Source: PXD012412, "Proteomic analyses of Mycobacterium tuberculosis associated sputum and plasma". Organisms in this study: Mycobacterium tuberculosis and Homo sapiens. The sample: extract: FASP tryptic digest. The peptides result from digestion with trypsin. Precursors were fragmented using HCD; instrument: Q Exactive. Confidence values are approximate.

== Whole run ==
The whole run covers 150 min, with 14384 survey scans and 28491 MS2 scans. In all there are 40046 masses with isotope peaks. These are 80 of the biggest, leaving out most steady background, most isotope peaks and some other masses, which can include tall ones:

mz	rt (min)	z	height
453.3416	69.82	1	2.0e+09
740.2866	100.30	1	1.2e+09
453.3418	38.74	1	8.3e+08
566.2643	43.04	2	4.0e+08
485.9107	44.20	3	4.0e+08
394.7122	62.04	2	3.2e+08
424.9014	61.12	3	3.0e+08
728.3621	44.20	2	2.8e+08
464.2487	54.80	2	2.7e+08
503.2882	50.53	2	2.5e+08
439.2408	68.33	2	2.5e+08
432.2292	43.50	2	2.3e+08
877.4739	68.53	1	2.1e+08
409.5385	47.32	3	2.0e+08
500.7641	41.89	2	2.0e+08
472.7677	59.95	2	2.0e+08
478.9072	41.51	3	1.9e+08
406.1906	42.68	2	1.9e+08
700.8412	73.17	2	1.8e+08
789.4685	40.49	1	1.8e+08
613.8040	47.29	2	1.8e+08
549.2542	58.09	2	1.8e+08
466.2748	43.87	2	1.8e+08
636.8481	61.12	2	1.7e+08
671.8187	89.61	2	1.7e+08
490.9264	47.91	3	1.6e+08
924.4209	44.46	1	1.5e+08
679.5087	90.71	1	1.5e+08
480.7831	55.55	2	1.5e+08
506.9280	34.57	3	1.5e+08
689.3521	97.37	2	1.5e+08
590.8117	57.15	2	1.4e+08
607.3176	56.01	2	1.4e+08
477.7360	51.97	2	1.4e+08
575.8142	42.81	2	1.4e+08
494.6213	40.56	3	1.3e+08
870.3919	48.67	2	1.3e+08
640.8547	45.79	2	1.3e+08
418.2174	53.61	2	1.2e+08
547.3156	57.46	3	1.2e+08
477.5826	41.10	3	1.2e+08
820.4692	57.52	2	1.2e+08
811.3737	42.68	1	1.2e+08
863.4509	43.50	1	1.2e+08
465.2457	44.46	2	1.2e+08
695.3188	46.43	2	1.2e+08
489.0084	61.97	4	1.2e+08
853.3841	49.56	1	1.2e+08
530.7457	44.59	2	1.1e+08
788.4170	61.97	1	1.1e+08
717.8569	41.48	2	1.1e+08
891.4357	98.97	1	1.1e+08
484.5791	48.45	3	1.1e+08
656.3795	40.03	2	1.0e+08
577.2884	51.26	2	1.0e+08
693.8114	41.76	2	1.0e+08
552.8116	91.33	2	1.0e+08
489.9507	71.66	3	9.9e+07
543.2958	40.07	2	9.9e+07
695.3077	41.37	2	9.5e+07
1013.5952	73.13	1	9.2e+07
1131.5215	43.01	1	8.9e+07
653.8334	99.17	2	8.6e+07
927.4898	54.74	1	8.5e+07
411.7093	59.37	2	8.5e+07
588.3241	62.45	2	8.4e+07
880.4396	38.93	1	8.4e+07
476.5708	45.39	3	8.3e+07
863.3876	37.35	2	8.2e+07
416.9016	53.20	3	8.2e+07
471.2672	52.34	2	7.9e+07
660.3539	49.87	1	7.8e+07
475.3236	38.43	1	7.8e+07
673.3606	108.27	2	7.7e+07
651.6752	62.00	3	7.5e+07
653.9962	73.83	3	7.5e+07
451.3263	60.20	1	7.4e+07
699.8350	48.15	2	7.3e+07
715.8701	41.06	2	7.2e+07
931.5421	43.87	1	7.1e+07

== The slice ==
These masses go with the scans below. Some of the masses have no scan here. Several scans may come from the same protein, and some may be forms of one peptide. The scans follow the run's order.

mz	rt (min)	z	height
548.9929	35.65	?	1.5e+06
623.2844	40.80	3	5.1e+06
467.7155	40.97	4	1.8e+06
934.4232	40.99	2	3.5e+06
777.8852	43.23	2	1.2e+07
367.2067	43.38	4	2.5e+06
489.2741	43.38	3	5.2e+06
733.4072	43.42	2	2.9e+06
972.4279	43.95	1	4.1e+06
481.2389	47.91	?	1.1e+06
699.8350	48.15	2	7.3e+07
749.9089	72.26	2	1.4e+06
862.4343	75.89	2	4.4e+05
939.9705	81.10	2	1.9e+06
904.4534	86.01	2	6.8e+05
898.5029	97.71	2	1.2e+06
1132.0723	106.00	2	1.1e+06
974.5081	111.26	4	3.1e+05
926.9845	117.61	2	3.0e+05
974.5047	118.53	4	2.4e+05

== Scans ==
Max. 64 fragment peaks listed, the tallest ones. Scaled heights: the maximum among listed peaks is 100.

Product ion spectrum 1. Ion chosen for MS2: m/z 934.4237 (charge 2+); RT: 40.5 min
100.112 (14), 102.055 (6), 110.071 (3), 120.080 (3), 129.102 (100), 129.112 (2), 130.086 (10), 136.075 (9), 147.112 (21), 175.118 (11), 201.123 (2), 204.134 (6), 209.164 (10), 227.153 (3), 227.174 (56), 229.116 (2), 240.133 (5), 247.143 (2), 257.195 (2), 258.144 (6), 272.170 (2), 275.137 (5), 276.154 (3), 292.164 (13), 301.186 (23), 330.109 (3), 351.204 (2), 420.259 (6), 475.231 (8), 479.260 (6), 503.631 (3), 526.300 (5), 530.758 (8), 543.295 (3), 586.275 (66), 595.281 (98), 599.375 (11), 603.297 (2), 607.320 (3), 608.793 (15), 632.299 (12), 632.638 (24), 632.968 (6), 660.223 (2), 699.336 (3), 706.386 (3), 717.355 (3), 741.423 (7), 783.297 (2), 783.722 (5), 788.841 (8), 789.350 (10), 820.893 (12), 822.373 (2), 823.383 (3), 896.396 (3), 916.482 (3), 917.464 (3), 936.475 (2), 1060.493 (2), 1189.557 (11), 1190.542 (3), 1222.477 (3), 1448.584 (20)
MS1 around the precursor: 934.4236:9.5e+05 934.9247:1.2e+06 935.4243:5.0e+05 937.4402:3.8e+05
Peptide: YKKPECQSDWQC[Propionamide]PGK
Match confidence: high
Identified fragments: {"y1": 147.112, "y2": 204.134, "y3": 301.186, "y4": 475.231, "y5": 603.297, "y12": 1448.584, "y13++": 788.841, "b2": 292.164, "b3": 420.259, "y1-H2O": 129.102, "y1-NH3": 130.086, "b2-NH3": 275.137, "int(PEC)": 330.109, "int(PECQSD)": 660.223, "immonium E": 102.055, "immonium Y": 136.075, "y13++ 13C": 789.350}

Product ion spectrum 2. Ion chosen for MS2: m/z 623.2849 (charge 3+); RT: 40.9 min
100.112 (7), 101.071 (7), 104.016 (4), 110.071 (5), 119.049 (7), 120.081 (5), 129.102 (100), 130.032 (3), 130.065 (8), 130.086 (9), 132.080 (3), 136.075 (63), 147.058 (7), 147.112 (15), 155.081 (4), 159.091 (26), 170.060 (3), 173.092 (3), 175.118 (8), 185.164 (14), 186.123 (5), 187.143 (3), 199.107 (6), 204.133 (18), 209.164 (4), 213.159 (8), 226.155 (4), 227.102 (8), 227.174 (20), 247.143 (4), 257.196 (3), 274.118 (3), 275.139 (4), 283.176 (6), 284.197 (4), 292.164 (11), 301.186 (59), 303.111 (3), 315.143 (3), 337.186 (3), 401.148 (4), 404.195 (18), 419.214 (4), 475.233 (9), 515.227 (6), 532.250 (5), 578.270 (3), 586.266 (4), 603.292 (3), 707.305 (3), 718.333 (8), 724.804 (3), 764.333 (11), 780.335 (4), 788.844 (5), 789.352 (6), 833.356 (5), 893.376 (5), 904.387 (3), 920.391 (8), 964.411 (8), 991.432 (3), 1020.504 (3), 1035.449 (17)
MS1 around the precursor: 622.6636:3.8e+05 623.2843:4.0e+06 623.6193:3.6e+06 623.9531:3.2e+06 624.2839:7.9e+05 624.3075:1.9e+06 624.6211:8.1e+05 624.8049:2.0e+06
Same neutral mass as scan 1, at another charge and at about the same time. A modification may sit on another residue here, which would move the fragments between the two sites. The peaks in common include scan 1's b2, y1, y2, y3 and y13++.
Peptide: YKKPEC[Propionamide]QSDWQCPGK
Match confidence: moderate
Identified fragments: {"y1": 147.112, "y2": 204.133, "y3": 301.186, "y4": 404.195, "y5": 532.250, "y6": 718.333, "y7": 833.356, "y8": 920.391, "y12++": 724.804, "y13++": 788.844, "b2": 292.164, "y1-H2O": 129.102, "y1-NH3": 130.086, "y2-H2O": 186.123, "y3-H2O": 283.176, "y5-NH3": 515.227, "y13-NH3++": 780.335, "b2-NH3": 275.139, "int(PG)": 155.081, "int(PE-CO)": 199.107, "int(KP)": 226.155, "int(PE)": 227.102, "int(KK)": 257.196, "int(C[Propionamide]Q)": 303.111, "int(WQ)": 315.143, "int(PEC[Propionamide])": 401.148, "immonium Q": 101.071, "immonium Y": 136.075, "immonium W": 159.091, "y13++ 13C": 789.352}

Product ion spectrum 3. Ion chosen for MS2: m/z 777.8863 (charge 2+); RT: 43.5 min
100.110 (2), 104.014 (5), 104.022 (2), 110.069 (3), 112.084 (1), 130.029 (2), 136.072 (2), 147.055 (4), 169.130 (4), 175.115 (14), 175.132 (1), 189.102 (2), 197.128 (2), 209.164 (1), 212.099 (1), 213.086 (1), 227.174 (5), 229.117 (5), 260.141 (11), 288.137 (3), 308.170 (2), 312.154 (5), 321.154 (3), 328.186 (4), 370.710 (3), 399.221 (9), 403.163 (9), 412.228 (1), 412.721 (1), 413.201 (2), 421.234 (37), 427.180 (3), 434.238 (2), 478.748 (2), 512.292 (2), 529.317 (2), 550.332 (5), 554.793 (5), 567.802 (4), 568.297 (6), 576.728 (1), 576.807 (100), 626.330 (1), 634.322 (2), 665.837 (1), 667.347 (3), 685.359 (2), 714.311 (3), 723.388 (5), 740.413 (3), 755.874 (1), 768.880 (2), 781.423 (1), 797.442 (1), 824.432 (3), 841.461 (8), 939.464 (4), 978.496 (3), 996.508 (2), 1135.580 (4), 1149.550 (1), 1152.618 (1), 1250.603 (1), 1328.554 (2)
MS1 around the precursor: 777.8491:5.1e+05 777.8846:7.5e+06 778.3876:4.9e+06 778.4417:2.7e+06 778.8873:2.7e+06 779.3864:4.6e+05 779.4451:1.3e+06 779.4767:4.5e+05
Peptide: C[Propionamide]LDPVDTPNPTRR
Match confidence: moderate
Identified fragments: {"y4": 529.317, "y6": 740.413, "y6++": 370.710, "y7": 841.461, "y7++": 421.234, "y8++": 478.748, "y10": 1152.618, "y10++": 576.807, "y11++": 634.322, "b2": 288.137, "b3": 403.163, "b6": 714.311, "y4-NH3": 512.292, "y5-NH3": 626.330, "y6-NH3": 723.388, "y7-NH3": 824.432, "y7-H2O++": 412.228, "y7-NH3++": 412.721, "y8-NH3": 939.464, "y10-NH3": 1135.580, "y10-H2O++": 567.802, "y10-NH3++": 568.297, "y11-NH3": 1250.603, "a2": 260.141, "prec-H2O++": 768.880, "int(PV)": 197.128, "int(DP)": 213.086, "int(LD)": 229.117, "int(DPV)": 312.154, "int(PVDT)": 413.201, "int(DPVD)": 427.180}

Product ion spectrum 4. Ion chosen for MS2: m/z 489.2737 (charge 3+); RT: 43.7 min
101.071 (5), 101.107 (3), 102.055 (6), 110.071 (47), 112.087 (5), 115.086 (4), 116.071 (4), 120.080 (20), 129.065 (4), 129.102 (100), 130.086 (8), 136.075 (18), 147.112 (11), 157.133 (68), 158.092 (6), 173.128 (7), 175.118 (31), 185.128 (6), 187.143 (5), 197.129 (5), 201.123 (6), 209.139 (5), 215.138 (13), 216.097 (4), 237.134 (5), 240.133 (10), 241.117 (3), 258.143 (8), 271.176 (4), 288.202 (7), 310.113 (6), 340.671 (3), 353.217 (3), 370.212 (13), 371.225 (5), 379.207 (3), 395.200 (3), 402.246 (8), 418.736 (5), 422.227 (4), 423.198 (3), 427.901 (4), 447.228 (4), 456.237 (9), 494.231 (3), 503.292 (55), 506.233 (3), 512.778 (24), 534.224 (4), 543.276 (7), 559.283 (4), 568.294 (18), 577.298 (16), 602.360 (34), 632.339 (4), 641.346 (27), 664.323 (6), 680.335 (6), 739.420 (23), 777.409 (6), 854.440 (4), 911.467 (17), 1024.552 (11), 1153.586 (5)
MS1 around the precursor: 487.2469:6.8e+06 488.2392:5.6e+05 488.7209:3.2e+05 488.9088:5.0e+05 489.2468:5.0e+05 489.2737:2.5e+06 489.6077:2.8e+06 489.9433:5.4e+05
Peptide: AIKELGDHVTNLR
Match confidence: very high
Identified fragments: {"y1": 175.118, "y2": 288.202, "y3": 402.246, "y4": 503.292, "y5": 602.360, "y6": 739.420, "y6++": 370.212, "y7": 854.440, "y8": 911.467, "y8++": 456.237, "y9": 1024.552, "y9++": 512.778, "y10": 1153.586, "y10++": 577.298, "y11++": 641.346, "y11+++": 427.901, "b2": 185.128, "y1-NH3": 158.092, "y2-NH3": 271.176, "y8-H2O++": 447.228, "y10-H2O++": 568.294, "y11-H2O++": 632.339, "a2": 157.133, "int(VT-CO)": 173.128, "int(VT)": 201.123, "int(HV-CO)": 209.139, "int(TN)": 216.097, "int(HV)": 237.134, "int(KE-H2O)": 240.133, "int(KE)": 258.143, "int(GDH)": 310.113, "int(IKE-H2O)": 353.217, "int(IKE)": 371.225, "int(LGDH)": 423.198, "immonium K": 101.107, "immonium E": 102.055, "immonium H": 110.071, "immonium R-NH3": 112.087}

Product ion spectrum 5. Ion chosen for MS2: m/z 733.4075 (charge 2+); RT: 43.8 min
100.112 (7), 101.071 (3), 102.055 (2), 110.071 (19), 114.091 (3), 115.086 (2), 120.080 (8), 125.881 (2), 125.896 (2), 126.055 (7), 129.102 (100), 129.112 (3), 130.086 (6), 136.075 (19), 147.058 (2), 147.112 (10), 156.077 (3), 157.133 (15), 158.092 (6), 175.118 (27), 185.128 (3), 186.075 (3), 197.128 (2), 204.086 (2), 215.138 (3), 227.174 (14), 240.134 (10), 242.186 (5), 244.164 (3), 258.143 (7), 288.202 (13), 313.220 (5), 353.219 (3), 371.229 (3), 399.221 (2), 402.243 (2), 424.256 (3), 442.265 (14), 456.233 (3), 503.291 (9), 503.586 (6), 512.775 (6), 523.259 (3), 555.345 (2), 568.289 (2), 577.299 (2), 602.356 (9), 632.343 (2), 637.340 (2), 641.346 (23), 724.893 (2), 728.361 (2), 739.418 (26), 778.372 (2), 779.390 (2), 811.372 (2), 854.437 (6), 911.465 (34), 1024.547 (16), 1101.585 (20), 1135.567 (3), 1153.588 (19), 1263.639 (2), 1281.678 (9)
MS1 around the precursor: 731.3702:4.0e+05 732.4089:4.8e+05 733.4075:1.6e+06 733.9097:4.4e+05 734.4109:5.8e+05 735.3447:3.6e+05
Same neutral mass as scan 4, in a different charge state and at about the same time. Shared peaks include that scan's y7, y8, y8++, y9, y9++, y10, y10++ and y11++.
Peptide: AIKELGDHVTNLR
Match confidence: very high
Identified fragments: {"y1": 175.118, "y2": 288.202, "y3": 402.243, "y4": 503.291, "y5": 602.356, "y6": 739.418, "y7": 854.437, "y8": 911.465, "y8++": 456.233, "y9": 1024.547, "y9++": 512.775, "y10": 1153.588, "y10++": 577.299, "y11": 1281.678, "y11++": 641.346, "b2": 185.128, "b3": 313.220, "b4": 442.265, "b5": 555.345, "y1-NH3": 158.092, "y10-H2O": 1135.567, "y10-H2O++": 568.289, "y11-H2O++": 632.343, "b4-H2O": 424.256, "b12-H2O++": 637.340, "a2": 157.133, "prec-NH3++": 724.893, "int(KE-H2O)": 240.134, "int(IK)": 242.186, "int(KE)": 258.143, "int(IKE-H2O)": 353.219, "int(IKE)": 371.229, "immonium E": 102.055, "immonium H": 110.071, "immonium R": 129.112}

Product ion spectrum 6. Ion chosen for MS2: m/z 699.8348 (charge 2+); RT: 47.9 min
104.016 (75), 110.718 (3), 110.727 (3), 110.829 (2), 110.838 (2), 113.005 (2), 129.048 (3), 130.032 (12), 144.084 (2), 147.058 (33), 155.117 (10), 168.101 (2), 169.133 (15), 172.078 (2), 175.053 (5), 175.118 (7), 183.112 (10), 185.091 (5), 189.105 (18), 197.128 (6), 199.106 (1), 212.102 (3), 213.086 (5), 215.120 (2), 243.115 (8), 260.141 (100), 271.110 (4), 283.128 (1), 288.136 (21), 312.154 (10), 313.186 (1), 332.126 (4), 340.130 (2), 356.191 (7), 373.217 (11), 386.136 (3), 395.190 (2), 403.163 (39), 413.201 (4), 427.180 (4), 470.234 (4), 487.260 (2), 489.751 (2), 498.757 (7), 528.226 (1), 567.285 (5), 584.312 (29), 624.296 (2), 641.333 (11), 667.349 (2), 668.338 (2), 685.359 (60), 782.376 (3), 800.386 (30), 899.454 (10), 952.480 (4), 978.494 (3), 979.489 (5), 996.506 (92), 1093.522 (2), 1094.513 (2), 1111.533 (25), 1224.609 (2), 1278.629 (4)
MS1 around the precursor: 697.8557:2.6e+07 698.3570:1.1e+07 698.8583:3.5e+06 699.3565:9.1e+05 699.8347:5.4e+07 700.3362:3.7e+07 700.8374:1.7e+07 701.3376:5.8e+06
Peptide: C[Propionamide]LDPVDTPNPTR
Match confidence: high
Identified fragments: {"y1": 175.118, "y3": 373.217, "y4": 487.260, "y5": 584.312, "y6": 685.359, "y7": 800.386, "y8": 899.454, "y9": 996.506, "y9++": 498.757, "y10": 1111.533, "y11": 1224.609, "b2": 288.136, "b3": 403.163, "y3-NH3": 356.191, "y4-NH3": 470.234, "y5-NH3": 567.285, "y6-H2O": 667.349, "y6-NH3": 668.338, "y7-H2O": 782.376, "y9-H2O": 978.494, "y9-H2O++": 489.751, "y10-H2O": 1093.522, "y10-NH3": 1094.513, "a1": 147.058, "a2": 260.141, "int(PV-CO)": 169.133, "int(DP-CO)": 185.091, "int(PV)": 197.128, "int(TP)": 199.106, "int(PN)": 212.102, "int(DP)": 213.086, "int(DPV)": 312.154, "int(PVDT)": 413.201, "int(DPVD)": 427.180, "int(PVDTPN)": 624.296}

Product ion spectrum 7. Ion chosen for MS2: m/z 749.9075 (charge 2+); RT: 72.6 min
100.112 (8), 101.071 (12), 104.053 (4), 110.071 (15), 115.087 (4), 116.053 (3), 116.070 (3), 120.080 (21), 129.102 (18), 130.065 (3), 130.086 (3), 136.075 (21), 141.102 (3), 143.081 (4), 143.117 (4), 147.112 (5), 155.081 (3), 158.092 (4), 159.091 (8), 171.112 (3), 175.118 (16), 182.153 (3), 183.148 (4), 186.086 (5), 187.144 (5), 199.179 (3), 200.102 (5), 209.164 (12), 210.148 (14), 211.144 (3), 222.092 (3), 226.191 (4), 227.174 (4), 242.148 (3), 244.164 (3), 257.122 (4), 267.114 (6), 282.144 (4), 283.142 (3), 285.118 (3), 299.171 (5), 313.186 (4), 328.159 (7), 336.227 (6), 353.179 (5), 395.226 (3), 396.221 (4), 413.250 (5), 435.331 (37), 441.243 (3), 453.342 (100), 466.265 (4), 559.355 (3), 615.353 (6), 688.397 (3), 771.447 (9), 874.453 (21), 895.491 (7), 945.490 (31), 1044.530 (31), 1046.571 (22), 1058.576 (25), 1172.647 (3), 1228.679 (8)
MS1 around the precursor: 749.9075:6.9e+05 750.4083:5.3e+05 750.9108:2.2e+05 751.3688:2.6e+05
Peptide: AAQGLLACGVAQGALR
Match confidence: very high
Identified fragments: {"y1": 175.118, "y6": 615.353, "y8": 771.447, "y9": 874.453, "y10": 945.490, "y11": 1058.576, "y13": 1228.679, "b2": 143.081, "b4": 328.159, "b5": 441.243, "y1-NH3": 158.092, "a2": 115.087, "a5": 413.250, "int(GAL)": 242.148, "int(AQG)": 257.122, "int(QGL)": 299.171, "immonium Q": 101.071}

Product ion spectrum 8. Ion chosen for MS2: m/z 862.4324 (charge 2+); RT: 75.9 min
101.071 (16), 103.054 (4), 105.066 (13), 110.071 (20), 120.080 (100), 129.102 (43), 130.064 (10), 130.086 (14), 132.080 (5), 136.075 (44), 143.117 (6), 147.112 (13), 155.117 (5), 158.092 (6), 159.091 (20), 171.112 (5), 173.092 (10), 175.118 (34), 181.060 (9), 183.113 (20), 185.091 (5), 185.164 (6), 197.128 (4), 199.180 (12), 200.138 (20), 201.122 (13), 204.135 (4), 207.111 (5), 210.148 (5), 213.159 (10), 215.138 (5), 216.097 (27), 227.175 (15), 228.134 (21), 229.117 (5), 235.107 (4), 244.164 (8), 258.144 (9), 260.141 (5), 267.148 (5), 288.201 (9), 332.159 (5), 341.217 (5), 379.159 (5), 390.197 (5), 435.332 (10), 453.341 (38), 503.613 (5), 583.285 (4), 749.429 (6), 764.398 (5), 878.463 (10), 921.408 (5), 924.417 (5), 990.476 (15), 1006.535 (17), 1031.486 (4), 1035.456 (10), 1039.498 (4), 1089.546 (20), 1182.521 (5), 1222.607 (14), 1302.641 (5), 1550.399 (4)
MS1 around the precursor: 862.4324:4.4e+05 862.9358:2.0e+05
Peptide: VTATECIQEQSFVIR
Match confidence: very high
Identified fragments: {"y1": 175.118, "y2": 288.201, "y6": 749.429, "y7": 878.463, "y8": 1006.535, "y10": 1222.607, "b2": 201.122, "y1-NH3": 158.092, "b2-H2O": 183.113, "a3": 244.164, "immonium Q": 101.071, "immonium F": 120.080}

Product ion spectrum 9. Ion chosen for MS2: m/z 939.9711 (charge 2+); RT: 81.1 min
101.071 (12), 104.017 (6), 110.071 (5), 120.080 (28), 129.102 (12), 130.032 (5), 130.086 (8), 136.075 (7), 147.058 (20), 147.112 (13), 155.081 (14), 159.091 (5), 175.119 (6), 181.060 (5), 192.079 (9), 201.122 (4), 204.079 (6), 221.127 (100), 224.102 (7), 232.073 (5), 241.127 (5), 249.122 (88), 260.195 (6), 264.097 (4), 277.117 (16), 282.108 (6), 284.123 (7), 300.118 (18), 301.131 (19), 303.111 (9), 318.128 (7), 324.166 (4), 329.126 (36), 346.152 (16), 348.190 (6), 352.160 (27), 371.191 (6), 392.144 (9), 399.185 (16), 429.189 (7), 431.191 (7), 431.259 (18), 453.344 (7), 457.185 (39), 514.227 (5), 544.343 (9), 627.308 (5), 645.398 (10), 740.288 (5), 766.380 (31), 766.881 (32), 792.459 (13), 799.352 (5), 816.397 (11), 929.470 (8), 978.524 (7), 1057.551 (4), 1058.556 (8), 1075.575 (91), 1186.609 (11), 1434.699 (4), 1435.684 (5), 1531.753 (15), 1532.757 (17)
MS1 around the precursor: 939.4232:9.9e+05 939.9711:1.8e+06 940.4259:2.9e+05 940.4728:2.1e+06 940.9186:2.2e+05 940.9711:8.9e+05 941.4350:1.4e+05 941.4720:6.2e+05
Peptide: TFVPGC[Propionamide]QPGEFTLGNIK
Match confidence: moderate
Identified fragments: {"y1": 147.112, "y2": 260.195, "y4": 431.259, "y5": 544.343, "y7": 792.459, "y9": 978.524, "y10": 1075.575, "y13": 1434.699, "y14": 1531.753, "y14++": 766.380, "b2": 249.122, "b3": 348.190, "y1-H2O": 129.102, "y1-NH3": 130.086, "y10-NH3": 1058.556, "y11-NH3": 1186.609, "a2": 221.127, "int(PG)": 155.081, "int(GC[Propionamide]-CO)": 204.079, "int(GC[Propionamide])": 232.073, "int(EF)": 277.117, "int(PGE)": 284.123, "int(C[Propionamide]Q)": 303.111, "int(PGC[Propionamide])": 329.126, "int(PGEF)": 431.191, "int(PGC[Propionamide]Q)": 457.185, "immonium Q": 101.071, "immonium F": 120.080, "y14++ 13C": 766.881, "y14 13C": 1532.757}

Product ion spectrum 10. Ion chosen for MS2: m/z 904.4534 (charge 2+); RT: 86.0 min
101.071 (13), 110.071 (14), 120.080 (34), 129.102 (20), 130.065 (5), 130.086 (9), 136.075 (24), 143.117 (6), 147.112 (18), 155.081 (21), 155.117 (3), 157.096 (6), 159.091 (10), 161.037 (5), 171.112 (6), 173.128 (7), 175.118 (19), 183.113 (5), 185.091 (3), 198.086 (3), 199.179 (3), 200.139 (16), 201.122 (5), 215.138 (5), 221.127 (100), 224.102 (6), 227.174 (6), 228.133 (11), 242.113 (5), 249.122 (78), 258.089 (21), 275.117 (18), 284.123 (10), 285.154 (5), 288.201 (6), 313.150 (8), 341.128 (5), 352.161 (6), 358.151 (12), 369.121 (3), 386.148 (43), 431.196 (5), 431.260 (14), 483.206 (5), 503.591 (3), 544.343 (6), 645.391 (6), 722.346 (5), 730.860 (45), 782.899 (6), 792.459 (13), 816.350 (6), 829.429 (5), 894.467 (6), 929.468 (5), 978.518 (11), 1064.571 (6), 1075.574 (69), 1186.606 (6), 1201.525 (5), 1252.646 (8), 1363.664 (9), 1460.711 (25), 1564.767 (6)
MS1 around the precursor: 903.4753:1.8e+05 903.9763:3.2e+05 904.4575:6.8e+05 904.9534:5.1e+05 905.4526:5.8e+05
Peptide: TFVPGCQPGEFTLGNIK
Match confidence: very high
Identified fragments: {"y1": 147.112, "y4": 431.260, "y5": 544.343, "y6": 645.391, "y7": 792.459, "y9": 978.518, "y10": 1075.574, "y13": 1363.664, "y14": 1460.711, "y14++": 730.860, "b2": 249.122, "y1-H2O": 129.102, "y1-NH3": 130.086, "y11-NH3": 1186.606, "y14-NH3++": 722.346, "a2": 221.127, "int(LG-CO)": 143.117, "int(PG)": 155.081, "int(GC)": 161.037, "int(LG)": 171.112, "int(NI-CO)": 200.139, "int(TL)": 215.138, "int(NI)": 228.133, "int(PGC)": 258.089, "int(PGE)": 284.123, "int(LGN)": 285.154, "int(PGCQ)": 386.148, "immonium Q": 101.071, "immonium F": 120.080}

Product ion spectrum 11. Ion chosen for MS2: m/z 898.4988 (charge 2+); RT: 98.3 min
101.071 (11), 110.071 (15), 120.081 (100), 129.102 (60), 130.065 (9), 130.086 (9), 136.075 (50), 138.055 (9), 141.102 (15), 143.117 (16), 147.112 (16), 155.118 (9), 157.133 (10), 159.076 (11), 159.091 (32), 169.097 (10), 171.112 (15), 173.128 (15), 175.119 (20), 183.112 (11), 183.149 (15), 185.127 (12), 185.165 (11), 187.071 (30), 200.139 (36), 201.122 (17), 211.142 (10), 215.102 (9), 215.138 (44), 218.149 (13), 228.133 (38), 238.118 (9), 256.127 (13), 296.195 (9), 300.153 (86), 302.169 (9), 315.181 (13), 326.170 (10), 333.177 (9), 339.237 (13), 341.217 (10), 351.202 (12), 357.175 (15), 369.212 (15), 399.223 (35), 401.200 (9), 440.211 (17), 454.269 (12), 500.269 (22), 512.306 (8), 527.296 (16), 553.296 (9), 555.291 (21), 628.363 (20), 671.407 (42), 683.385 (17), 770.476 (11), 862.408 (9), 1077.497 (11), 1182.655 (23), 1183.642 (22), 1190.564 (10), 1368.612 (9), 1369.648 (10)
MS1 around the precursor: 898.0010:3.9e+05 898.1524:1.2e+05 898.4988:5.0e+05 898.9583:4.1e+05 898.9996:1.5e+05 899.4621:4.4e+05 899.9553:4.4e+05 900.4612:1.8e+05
Peptide: none found

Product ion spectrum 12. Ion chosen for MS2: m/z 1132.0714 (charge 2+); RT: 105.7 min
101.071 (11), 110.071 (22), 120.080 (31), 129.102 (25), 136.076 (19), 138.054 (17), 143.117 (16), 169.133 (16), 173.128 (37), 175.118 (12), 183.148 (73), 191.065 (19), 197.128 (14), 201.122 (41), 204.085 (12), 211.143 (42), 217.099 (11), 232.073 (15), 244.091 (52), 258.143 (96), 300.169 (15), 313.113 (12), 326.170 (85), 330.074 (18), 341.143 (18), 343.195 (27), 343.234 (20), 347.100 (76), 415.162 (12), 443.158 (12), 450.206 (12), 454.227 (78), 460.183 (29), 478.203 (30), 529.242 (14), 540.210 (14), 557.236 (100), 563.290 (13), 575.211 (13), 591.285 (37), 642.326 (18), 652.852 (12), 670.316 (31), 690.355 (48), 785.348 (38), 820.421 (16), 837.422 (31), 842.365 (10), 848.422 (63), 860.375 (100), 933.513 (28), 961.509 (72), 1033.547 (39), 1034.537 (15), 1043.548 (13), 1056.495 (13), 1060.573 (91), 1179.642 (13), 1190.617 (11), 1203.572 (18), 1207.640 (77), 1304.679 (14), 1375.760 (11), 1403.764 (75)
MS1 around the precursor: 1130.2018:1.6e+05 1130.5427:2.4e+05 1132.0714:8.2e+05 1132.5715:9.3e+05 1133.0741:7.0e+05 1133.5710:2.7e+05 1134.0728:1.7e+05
Peptide: SLGLPENHIVFPVPIDQCIDG
Match confidence: high
Identified fragments: {"y2": 191.065, "y8": 860.375, "y10": 1056.495, "y11": 1203.572, "b2": 201.122, "b3": 258.143, "b8": 848.422, "b9": 961.509, "b10": 1060.573, "b11": 1207.640, "b12": 1304.679, "b12++": 652.852, "b13": 1403.764, "y8-H2O": 842.365, "b10-NH3": 1043.548, "b11-NH3": 1190.617, "a2": 173.128, "a8": 820.421, "a9": 933.513, "a11": 1179.642, "a13": 1375.760, "int(PID)": 326.170, "int(PEN)": 341.143, "int(DQC)": 347.100, "int(LPEN)": 454.227, "int(IDQC)": 460.183, "int(PENH)": 478.203, "int(PIDQC)": 557.236, "int(PENHI)": 591.285, "int(PIDQCI)": 670.316, "int(PENHIV)": 690.355, "immonium Q": 101.071, "immonium H": 110.071, "immonium F": 120.080}

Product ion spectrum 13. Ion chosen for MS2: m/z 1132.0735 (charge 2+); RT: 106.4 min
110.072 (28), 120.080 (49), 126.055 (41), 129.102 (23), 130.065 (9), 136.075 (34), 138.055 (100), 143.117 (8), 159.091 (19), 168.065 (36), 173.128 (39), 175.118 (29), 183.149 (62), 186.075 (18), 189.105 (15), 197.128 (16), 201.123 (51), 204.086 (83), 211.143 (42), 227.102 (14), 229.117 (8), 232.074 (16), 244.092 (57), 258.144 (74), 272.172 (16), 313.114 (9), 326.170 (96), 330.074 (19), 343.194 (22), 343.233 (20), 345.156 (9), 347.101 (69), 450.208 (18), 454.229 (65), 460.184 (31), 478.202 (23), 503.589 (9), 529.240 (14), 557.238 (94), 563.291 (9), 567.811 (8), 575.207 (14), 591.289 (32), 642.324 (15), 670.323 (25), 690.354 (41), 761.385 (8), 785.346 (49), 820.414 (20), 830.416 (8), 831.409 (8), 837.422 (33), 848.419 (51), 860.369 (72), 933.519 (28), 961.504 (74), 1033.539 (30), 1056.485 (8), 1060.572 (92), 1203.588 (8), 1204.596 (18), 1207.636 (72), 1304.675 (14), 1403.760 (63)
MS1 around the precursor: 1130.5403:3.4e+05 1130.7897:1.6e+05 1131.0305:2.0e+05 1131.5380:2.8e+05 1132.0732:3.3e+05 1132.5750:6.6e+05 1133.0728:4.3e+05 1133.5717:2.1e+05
Same precursor as scan 12. The peaks in common include scan 12's b8, b9, b10, b11, b12, b13, y8 and y10.
Peptide: SLGLPENHIVFPVPIDQCIDG
Match confidence: high
Identified fragments: {"y8": 860.369, "y10": 1056.485, "b2": 201.123, "b3": 258.144, "b8": 848.419, "b9": 961.504, "b10": 1060.572, "b11": 1207.636, "b12": 1304.675, "b13": 1403.760, "b8-H2O": 830.416, "a2": 173.128, "int(PID)": 326.170, "int(QCI)": 345.156, "int(DQC)": 347.101, "int(LPEN)": 454.229, "int(IDQC)": 460.184, "int(PENH)": 478.202, "int(PIDQC)": 557.238, "int(PENHI)": 591.289, "int(PIDQCI)": 670.323, "int(PENHIV)": 690.354, "immonium H": 110.072, "immonium F": 120.080}

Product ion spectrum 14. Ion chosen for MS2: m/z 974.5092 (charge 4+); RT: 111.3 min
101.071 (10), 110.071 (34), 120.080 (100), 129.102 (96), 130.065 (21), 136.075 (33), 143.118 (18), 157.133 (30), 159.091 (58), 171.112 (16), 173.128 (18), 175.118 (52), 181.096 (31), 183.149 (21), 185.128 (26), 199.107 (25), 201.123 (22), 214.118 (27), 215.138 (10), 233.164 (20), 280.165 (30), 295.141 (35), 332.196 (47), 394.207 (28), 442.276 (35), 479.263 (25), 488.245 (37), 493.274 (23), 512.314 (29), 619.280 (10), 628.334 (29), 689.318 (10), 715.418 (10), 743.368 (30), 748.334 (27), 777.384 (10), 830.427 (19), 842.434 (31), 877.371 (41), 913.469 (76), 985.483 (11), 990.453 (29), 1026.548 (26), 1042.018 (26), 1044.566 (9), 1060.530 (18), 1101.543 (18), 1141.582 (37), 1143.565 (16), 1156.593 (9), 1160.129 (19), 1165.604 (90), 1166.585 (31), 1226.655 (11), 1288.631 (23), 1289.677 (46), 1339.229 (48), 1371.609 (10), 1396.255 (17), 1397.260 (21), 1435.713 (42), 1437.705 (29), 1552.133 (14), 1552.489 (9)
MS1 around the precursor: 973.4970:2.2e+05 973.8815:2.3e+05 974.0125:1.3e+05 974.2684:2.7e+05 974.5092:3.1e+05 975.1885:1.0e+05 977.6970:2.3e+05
Peptide: ITAVCKVPDESEVVVERDIILDN[Deamidated]PTLTLEVLNEAR selected as M+1
Match confidence: low
Other contenders: ITAVCKVPDESEVVVERDIILDNPTLTLEVLNEAR selected as M+2 (very low)
Identified fragments, assuming the first: {"y1": 175.118, "y7": 830.427, "y9": 1044.566, "y28+++": 1060.530, "b2": 215.138, "b5": 488.245, "b7": 715.418, "b11": 1143.565, "b18++": 985.483, "b19++": 1042.018, "y9-H2O": 1026.548}

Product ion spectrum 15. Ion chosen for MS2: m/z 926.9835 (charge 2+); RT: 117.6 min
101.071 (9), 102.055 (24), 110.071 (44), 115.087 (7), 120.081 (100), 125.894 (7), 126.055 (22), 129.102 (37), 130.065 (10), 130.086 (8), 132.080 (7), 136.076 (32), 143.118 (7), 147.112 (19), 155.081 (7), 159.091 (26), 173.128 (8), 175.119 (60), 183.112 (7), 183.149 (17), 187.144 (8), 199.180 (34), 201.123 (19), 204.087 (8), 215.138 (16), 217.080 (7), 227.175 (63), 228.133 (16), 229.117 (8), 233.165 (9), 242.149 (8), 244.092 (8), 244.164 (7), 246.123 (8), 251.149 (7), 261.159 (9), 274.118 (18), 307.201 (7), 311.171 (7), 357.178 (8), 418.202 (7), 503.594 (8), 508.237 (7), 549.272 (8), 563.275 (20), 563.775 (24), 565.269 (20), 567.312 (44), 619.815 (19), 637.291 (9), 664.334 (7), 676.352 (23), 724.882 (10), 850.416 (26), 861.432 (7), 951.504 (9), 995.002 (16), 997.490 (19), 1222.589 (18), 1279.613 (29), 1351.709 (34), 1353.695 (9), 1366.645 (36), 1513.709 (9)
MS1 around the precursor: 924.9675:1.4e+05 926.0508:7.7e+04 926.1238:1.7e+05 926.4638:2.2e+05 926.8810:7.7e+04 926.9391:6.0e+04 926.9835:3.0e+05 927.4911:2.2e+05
Peptide: ILLFSGPQFWVFQDR
Match confidence: very high
Identified fragments: {"y1": 175.119, "y3": 418.202, "y4": 565.269, "y5": 664.334, "y6": 850.416, "y7": 997.490, "y8++": 563.275, "y9": 1222.589, "y10": 1279.613, "y11": 1366.645, "y12": 1513.709, "b2": 227.175, "y14-H2O++": 861.432, "a2": 199.180, "int(GP)": 155.081, "int(LF-CO)": 233.165, "int(QD)": 244.092, "int(LF)": 261.159, "immonium Q": 101.071, "immonium F": 120.081, "immonium W": 159.091, "y8++ 13C": 563.775}

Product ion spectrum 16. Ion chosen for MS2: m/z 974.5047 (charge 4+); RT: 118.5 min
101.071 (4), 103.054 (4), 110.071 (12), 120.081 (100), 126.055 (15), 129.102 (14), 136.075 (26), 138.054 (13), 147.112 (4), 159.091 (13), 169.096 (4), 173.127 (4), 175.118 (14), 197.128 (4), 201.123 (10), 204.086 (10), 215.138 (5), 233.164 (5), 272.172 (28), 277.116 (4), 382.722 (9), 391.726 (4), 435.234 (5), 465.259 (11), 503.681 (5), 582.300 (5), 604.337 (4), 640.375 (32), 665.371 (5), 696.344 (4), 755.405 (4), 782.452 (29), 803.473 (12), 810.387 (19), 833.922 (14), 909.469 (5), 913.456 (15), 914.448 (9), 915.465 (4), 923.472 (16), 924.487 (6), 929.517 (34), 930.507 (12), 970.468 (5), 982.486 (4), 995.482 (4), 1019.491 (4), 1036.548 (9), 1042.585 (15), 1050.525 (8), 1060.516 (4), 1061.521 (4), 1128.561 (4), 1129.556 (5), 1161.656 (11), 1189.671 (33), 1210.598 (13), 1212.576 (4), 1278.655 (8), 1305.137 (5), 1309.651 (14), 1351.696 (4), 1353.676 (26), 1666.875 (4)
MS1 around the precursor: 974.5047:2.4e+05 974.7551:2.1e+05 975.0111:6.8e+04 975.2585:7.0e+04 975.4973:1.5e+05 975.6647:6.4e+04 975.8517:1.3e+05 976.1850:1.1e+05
Peptide: RTVAAPSVFIFPPSDEQLKSGTASVVC[Propionamide]LLNNFYPR
Match confidence: low
Identified fragments: {"y1": 175.118, "y2": 272.172, "y3": 435.234, "y4": 582.300, "y5": 696.344, "y6": 810.387, "y7": 923.472, "y8": 1036.548, "y9": 1210.598, "y10": 1309.651, "y23++": 1305.137, "y24++": 1353.676, "b8": 782.452, "b8++": 391.726, "b9": 929.517, "b9++": 465.259, "b10": 1042.585, "b11": 1189.671, "b7-H2O": 665.371, "b8-H2O++": 382.722, "b17-NH3++": 913.456, "int(AP)": 169.096, "int(TV-CO)": 173.127, "int(TV)": 201.123, "immonium Q": 101.071, "immonium F": 120.081, "immonium Y": 136.075}

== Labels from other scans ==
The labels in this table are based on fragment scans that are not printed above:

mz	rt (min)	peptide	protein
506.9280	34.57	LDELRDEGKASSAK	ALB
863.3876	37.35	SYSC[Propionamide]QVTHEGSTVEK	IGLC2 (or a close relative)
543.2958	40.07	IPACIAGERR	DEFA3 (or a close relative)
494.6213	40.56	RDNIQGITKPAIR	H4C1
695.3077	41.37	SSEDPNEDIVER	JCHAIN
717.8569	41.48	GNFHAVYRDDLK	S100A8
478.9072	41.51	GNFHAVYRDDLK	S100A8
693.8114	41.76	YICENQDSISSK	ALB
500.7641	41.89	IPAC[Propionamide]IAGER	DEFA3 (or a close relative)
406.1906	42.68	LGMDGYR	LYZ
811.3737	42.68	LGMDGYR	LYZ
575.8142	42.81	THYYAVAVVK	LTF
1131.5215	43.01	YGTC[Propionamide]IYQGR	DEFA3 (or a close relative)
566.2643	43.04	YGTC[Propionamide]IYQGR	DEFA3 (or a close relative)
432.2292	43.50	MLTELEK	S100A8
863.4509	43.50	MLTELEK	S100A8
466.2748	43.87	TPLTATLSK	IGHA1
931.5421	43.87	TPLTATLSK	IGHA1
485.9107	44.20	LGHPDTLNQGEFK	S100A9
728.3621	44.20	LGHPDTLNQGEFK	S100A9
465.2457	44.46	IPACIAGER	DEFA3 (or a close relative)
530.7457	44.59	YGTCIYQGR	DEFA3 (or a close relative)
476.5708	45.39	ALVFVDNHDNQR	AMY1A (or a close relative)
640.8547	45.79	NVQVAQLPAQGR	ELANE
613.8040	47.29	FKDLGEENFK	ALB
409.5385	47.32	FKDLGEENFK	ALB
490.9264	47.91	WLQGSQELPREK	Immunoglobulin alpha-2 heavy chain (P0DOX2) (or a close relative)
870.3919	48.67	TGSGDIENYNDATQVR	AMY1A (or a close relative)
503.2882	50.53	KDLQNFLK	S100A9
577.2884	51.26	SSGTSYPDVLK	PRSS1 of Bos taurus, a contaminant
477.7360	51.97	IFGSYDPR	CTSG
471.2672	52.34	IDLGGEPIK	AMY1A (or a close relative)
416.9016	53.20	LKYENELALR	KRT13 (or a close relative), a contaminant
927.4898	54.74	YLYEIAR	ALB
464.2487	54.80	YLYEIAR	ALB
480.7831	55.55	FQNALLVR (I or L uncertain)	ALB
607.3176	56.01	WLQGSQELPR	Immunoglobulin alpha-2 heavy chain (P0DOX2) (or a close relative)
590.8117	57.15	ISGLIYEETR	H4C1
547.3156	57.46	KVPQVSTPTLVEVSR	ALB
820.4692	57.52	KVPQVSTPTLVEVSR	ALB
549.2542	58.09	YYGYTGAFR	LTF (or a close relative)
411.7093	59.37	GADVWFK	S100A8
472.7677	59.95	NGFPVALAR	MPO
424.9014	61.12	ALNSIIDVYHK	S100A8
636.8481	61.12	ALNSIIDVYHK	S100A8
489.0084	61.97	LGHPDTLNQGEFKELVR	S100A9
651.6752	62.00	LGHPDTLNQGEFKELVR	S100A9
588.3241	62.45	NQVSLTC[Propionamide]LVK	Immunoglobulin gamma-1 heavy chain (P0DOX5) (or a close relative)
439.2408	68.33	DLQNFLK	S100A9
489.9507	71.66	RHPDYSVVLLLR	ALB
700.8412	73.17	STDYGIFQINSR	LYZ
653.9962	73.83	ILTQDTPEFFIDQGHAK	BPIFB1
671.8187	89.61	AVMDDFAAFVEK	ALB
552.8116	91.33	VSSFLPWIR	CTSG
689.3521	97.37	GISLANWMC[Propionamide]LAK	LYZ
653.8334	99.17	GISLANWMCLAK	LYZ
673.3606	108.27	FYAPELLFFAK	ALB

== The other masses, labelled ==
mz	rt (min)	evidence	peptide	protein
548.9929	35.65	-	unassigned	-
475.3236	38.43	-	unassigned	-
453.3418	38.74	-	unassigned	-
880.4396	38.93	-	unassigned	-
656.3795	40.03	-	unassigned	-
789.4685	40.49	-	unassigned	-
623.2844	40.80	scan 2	YKKPEC[Propionamide]QSDWQCPGK (uncertain)	SLPI, if the peptide is right
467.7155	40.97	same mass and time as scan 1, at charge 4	YKKPECQSDWQC[Propionamide]PGK	SLPI
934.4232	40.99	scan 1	YKKPECQSDWQC[Propionamide]PGK	SLPI
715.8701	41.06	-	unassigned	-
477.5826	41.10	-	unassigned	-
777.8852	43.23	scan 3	C[Propionamide]LDPVDTPNPTRR (uncertain)	SLPI, if the peptide is right
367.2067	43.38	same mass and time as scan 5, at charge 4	AIKELGDHVTNLR	FTH1
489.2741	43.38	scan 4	AIKELGDHVTNLR	FTH1
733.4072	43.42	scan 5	AIKELGDHVTNLR	FTH1
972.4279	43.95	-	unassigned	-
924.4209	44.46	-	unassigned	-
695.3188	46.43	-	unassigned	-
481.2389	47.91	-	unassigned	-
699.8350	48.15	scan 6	C[Propionamide]LDPVDTPNPTR	SLPI
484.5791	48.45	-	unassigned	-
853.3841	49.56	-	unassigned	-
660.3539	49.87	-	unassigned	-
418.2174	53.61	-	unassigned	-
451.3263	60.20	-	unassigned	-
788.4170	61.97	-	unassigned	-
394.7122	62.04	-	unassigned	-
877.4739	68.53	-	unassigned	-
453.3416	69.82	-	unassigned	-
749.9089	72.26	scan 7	AAQGLLACGVAQGALR	PGLYRP1
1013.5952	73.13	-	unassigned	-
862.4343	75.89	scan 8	VTATECIQEQSFVIR	ITGB2
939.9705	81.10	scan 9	TFVPGC[Propionamide]QPGEFTLGNIK (uncertain)	LCN2, if the peptide is right
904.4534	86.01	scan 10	TFVPGCQPGEFTLGNIK	LCN2
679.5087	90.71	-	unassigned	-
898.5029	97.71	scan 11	unassigned	-
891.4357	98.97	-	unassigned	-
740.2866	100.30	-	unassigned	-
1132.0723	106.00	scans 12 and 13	SLGLPENHIVFPVPIDQCIDG	LCN2
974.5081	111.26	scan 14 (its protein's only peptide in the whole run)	ITAVCKVPDESEVVVERDIILDN[Deamidated]PTLTLEVLNEAR selected as M+1 (uncertain)	TGM3, if the peptide is right (rests on one peptide)
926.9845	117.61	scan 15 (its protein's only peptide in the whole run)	ILLFSGPQFWVFQDR	MMP25 (rests on one peptide)
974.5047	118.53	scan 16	RTVAAPSVFIFPPSDEQLKSGTASVVC[Propionamide]LLNNFYPR (only a guess)	IGKC, if the peptide is right

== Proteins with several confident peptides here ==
- Scans 1 and 6: 2 peptides of Antileukoproteinase (SLPI, P03973). These scans cover residues 46-60 and 72-83 of its 132 residues. Scans 2 and 3 may belong here too.
- Scans 10, 12 and 13: 2 peptides of Neutrophil gelatinase-associated lipocalin (LCN2, P80188). These scans cover residues 102-118 and 178-198 of its 198 residues. Scan 9 may belong here too.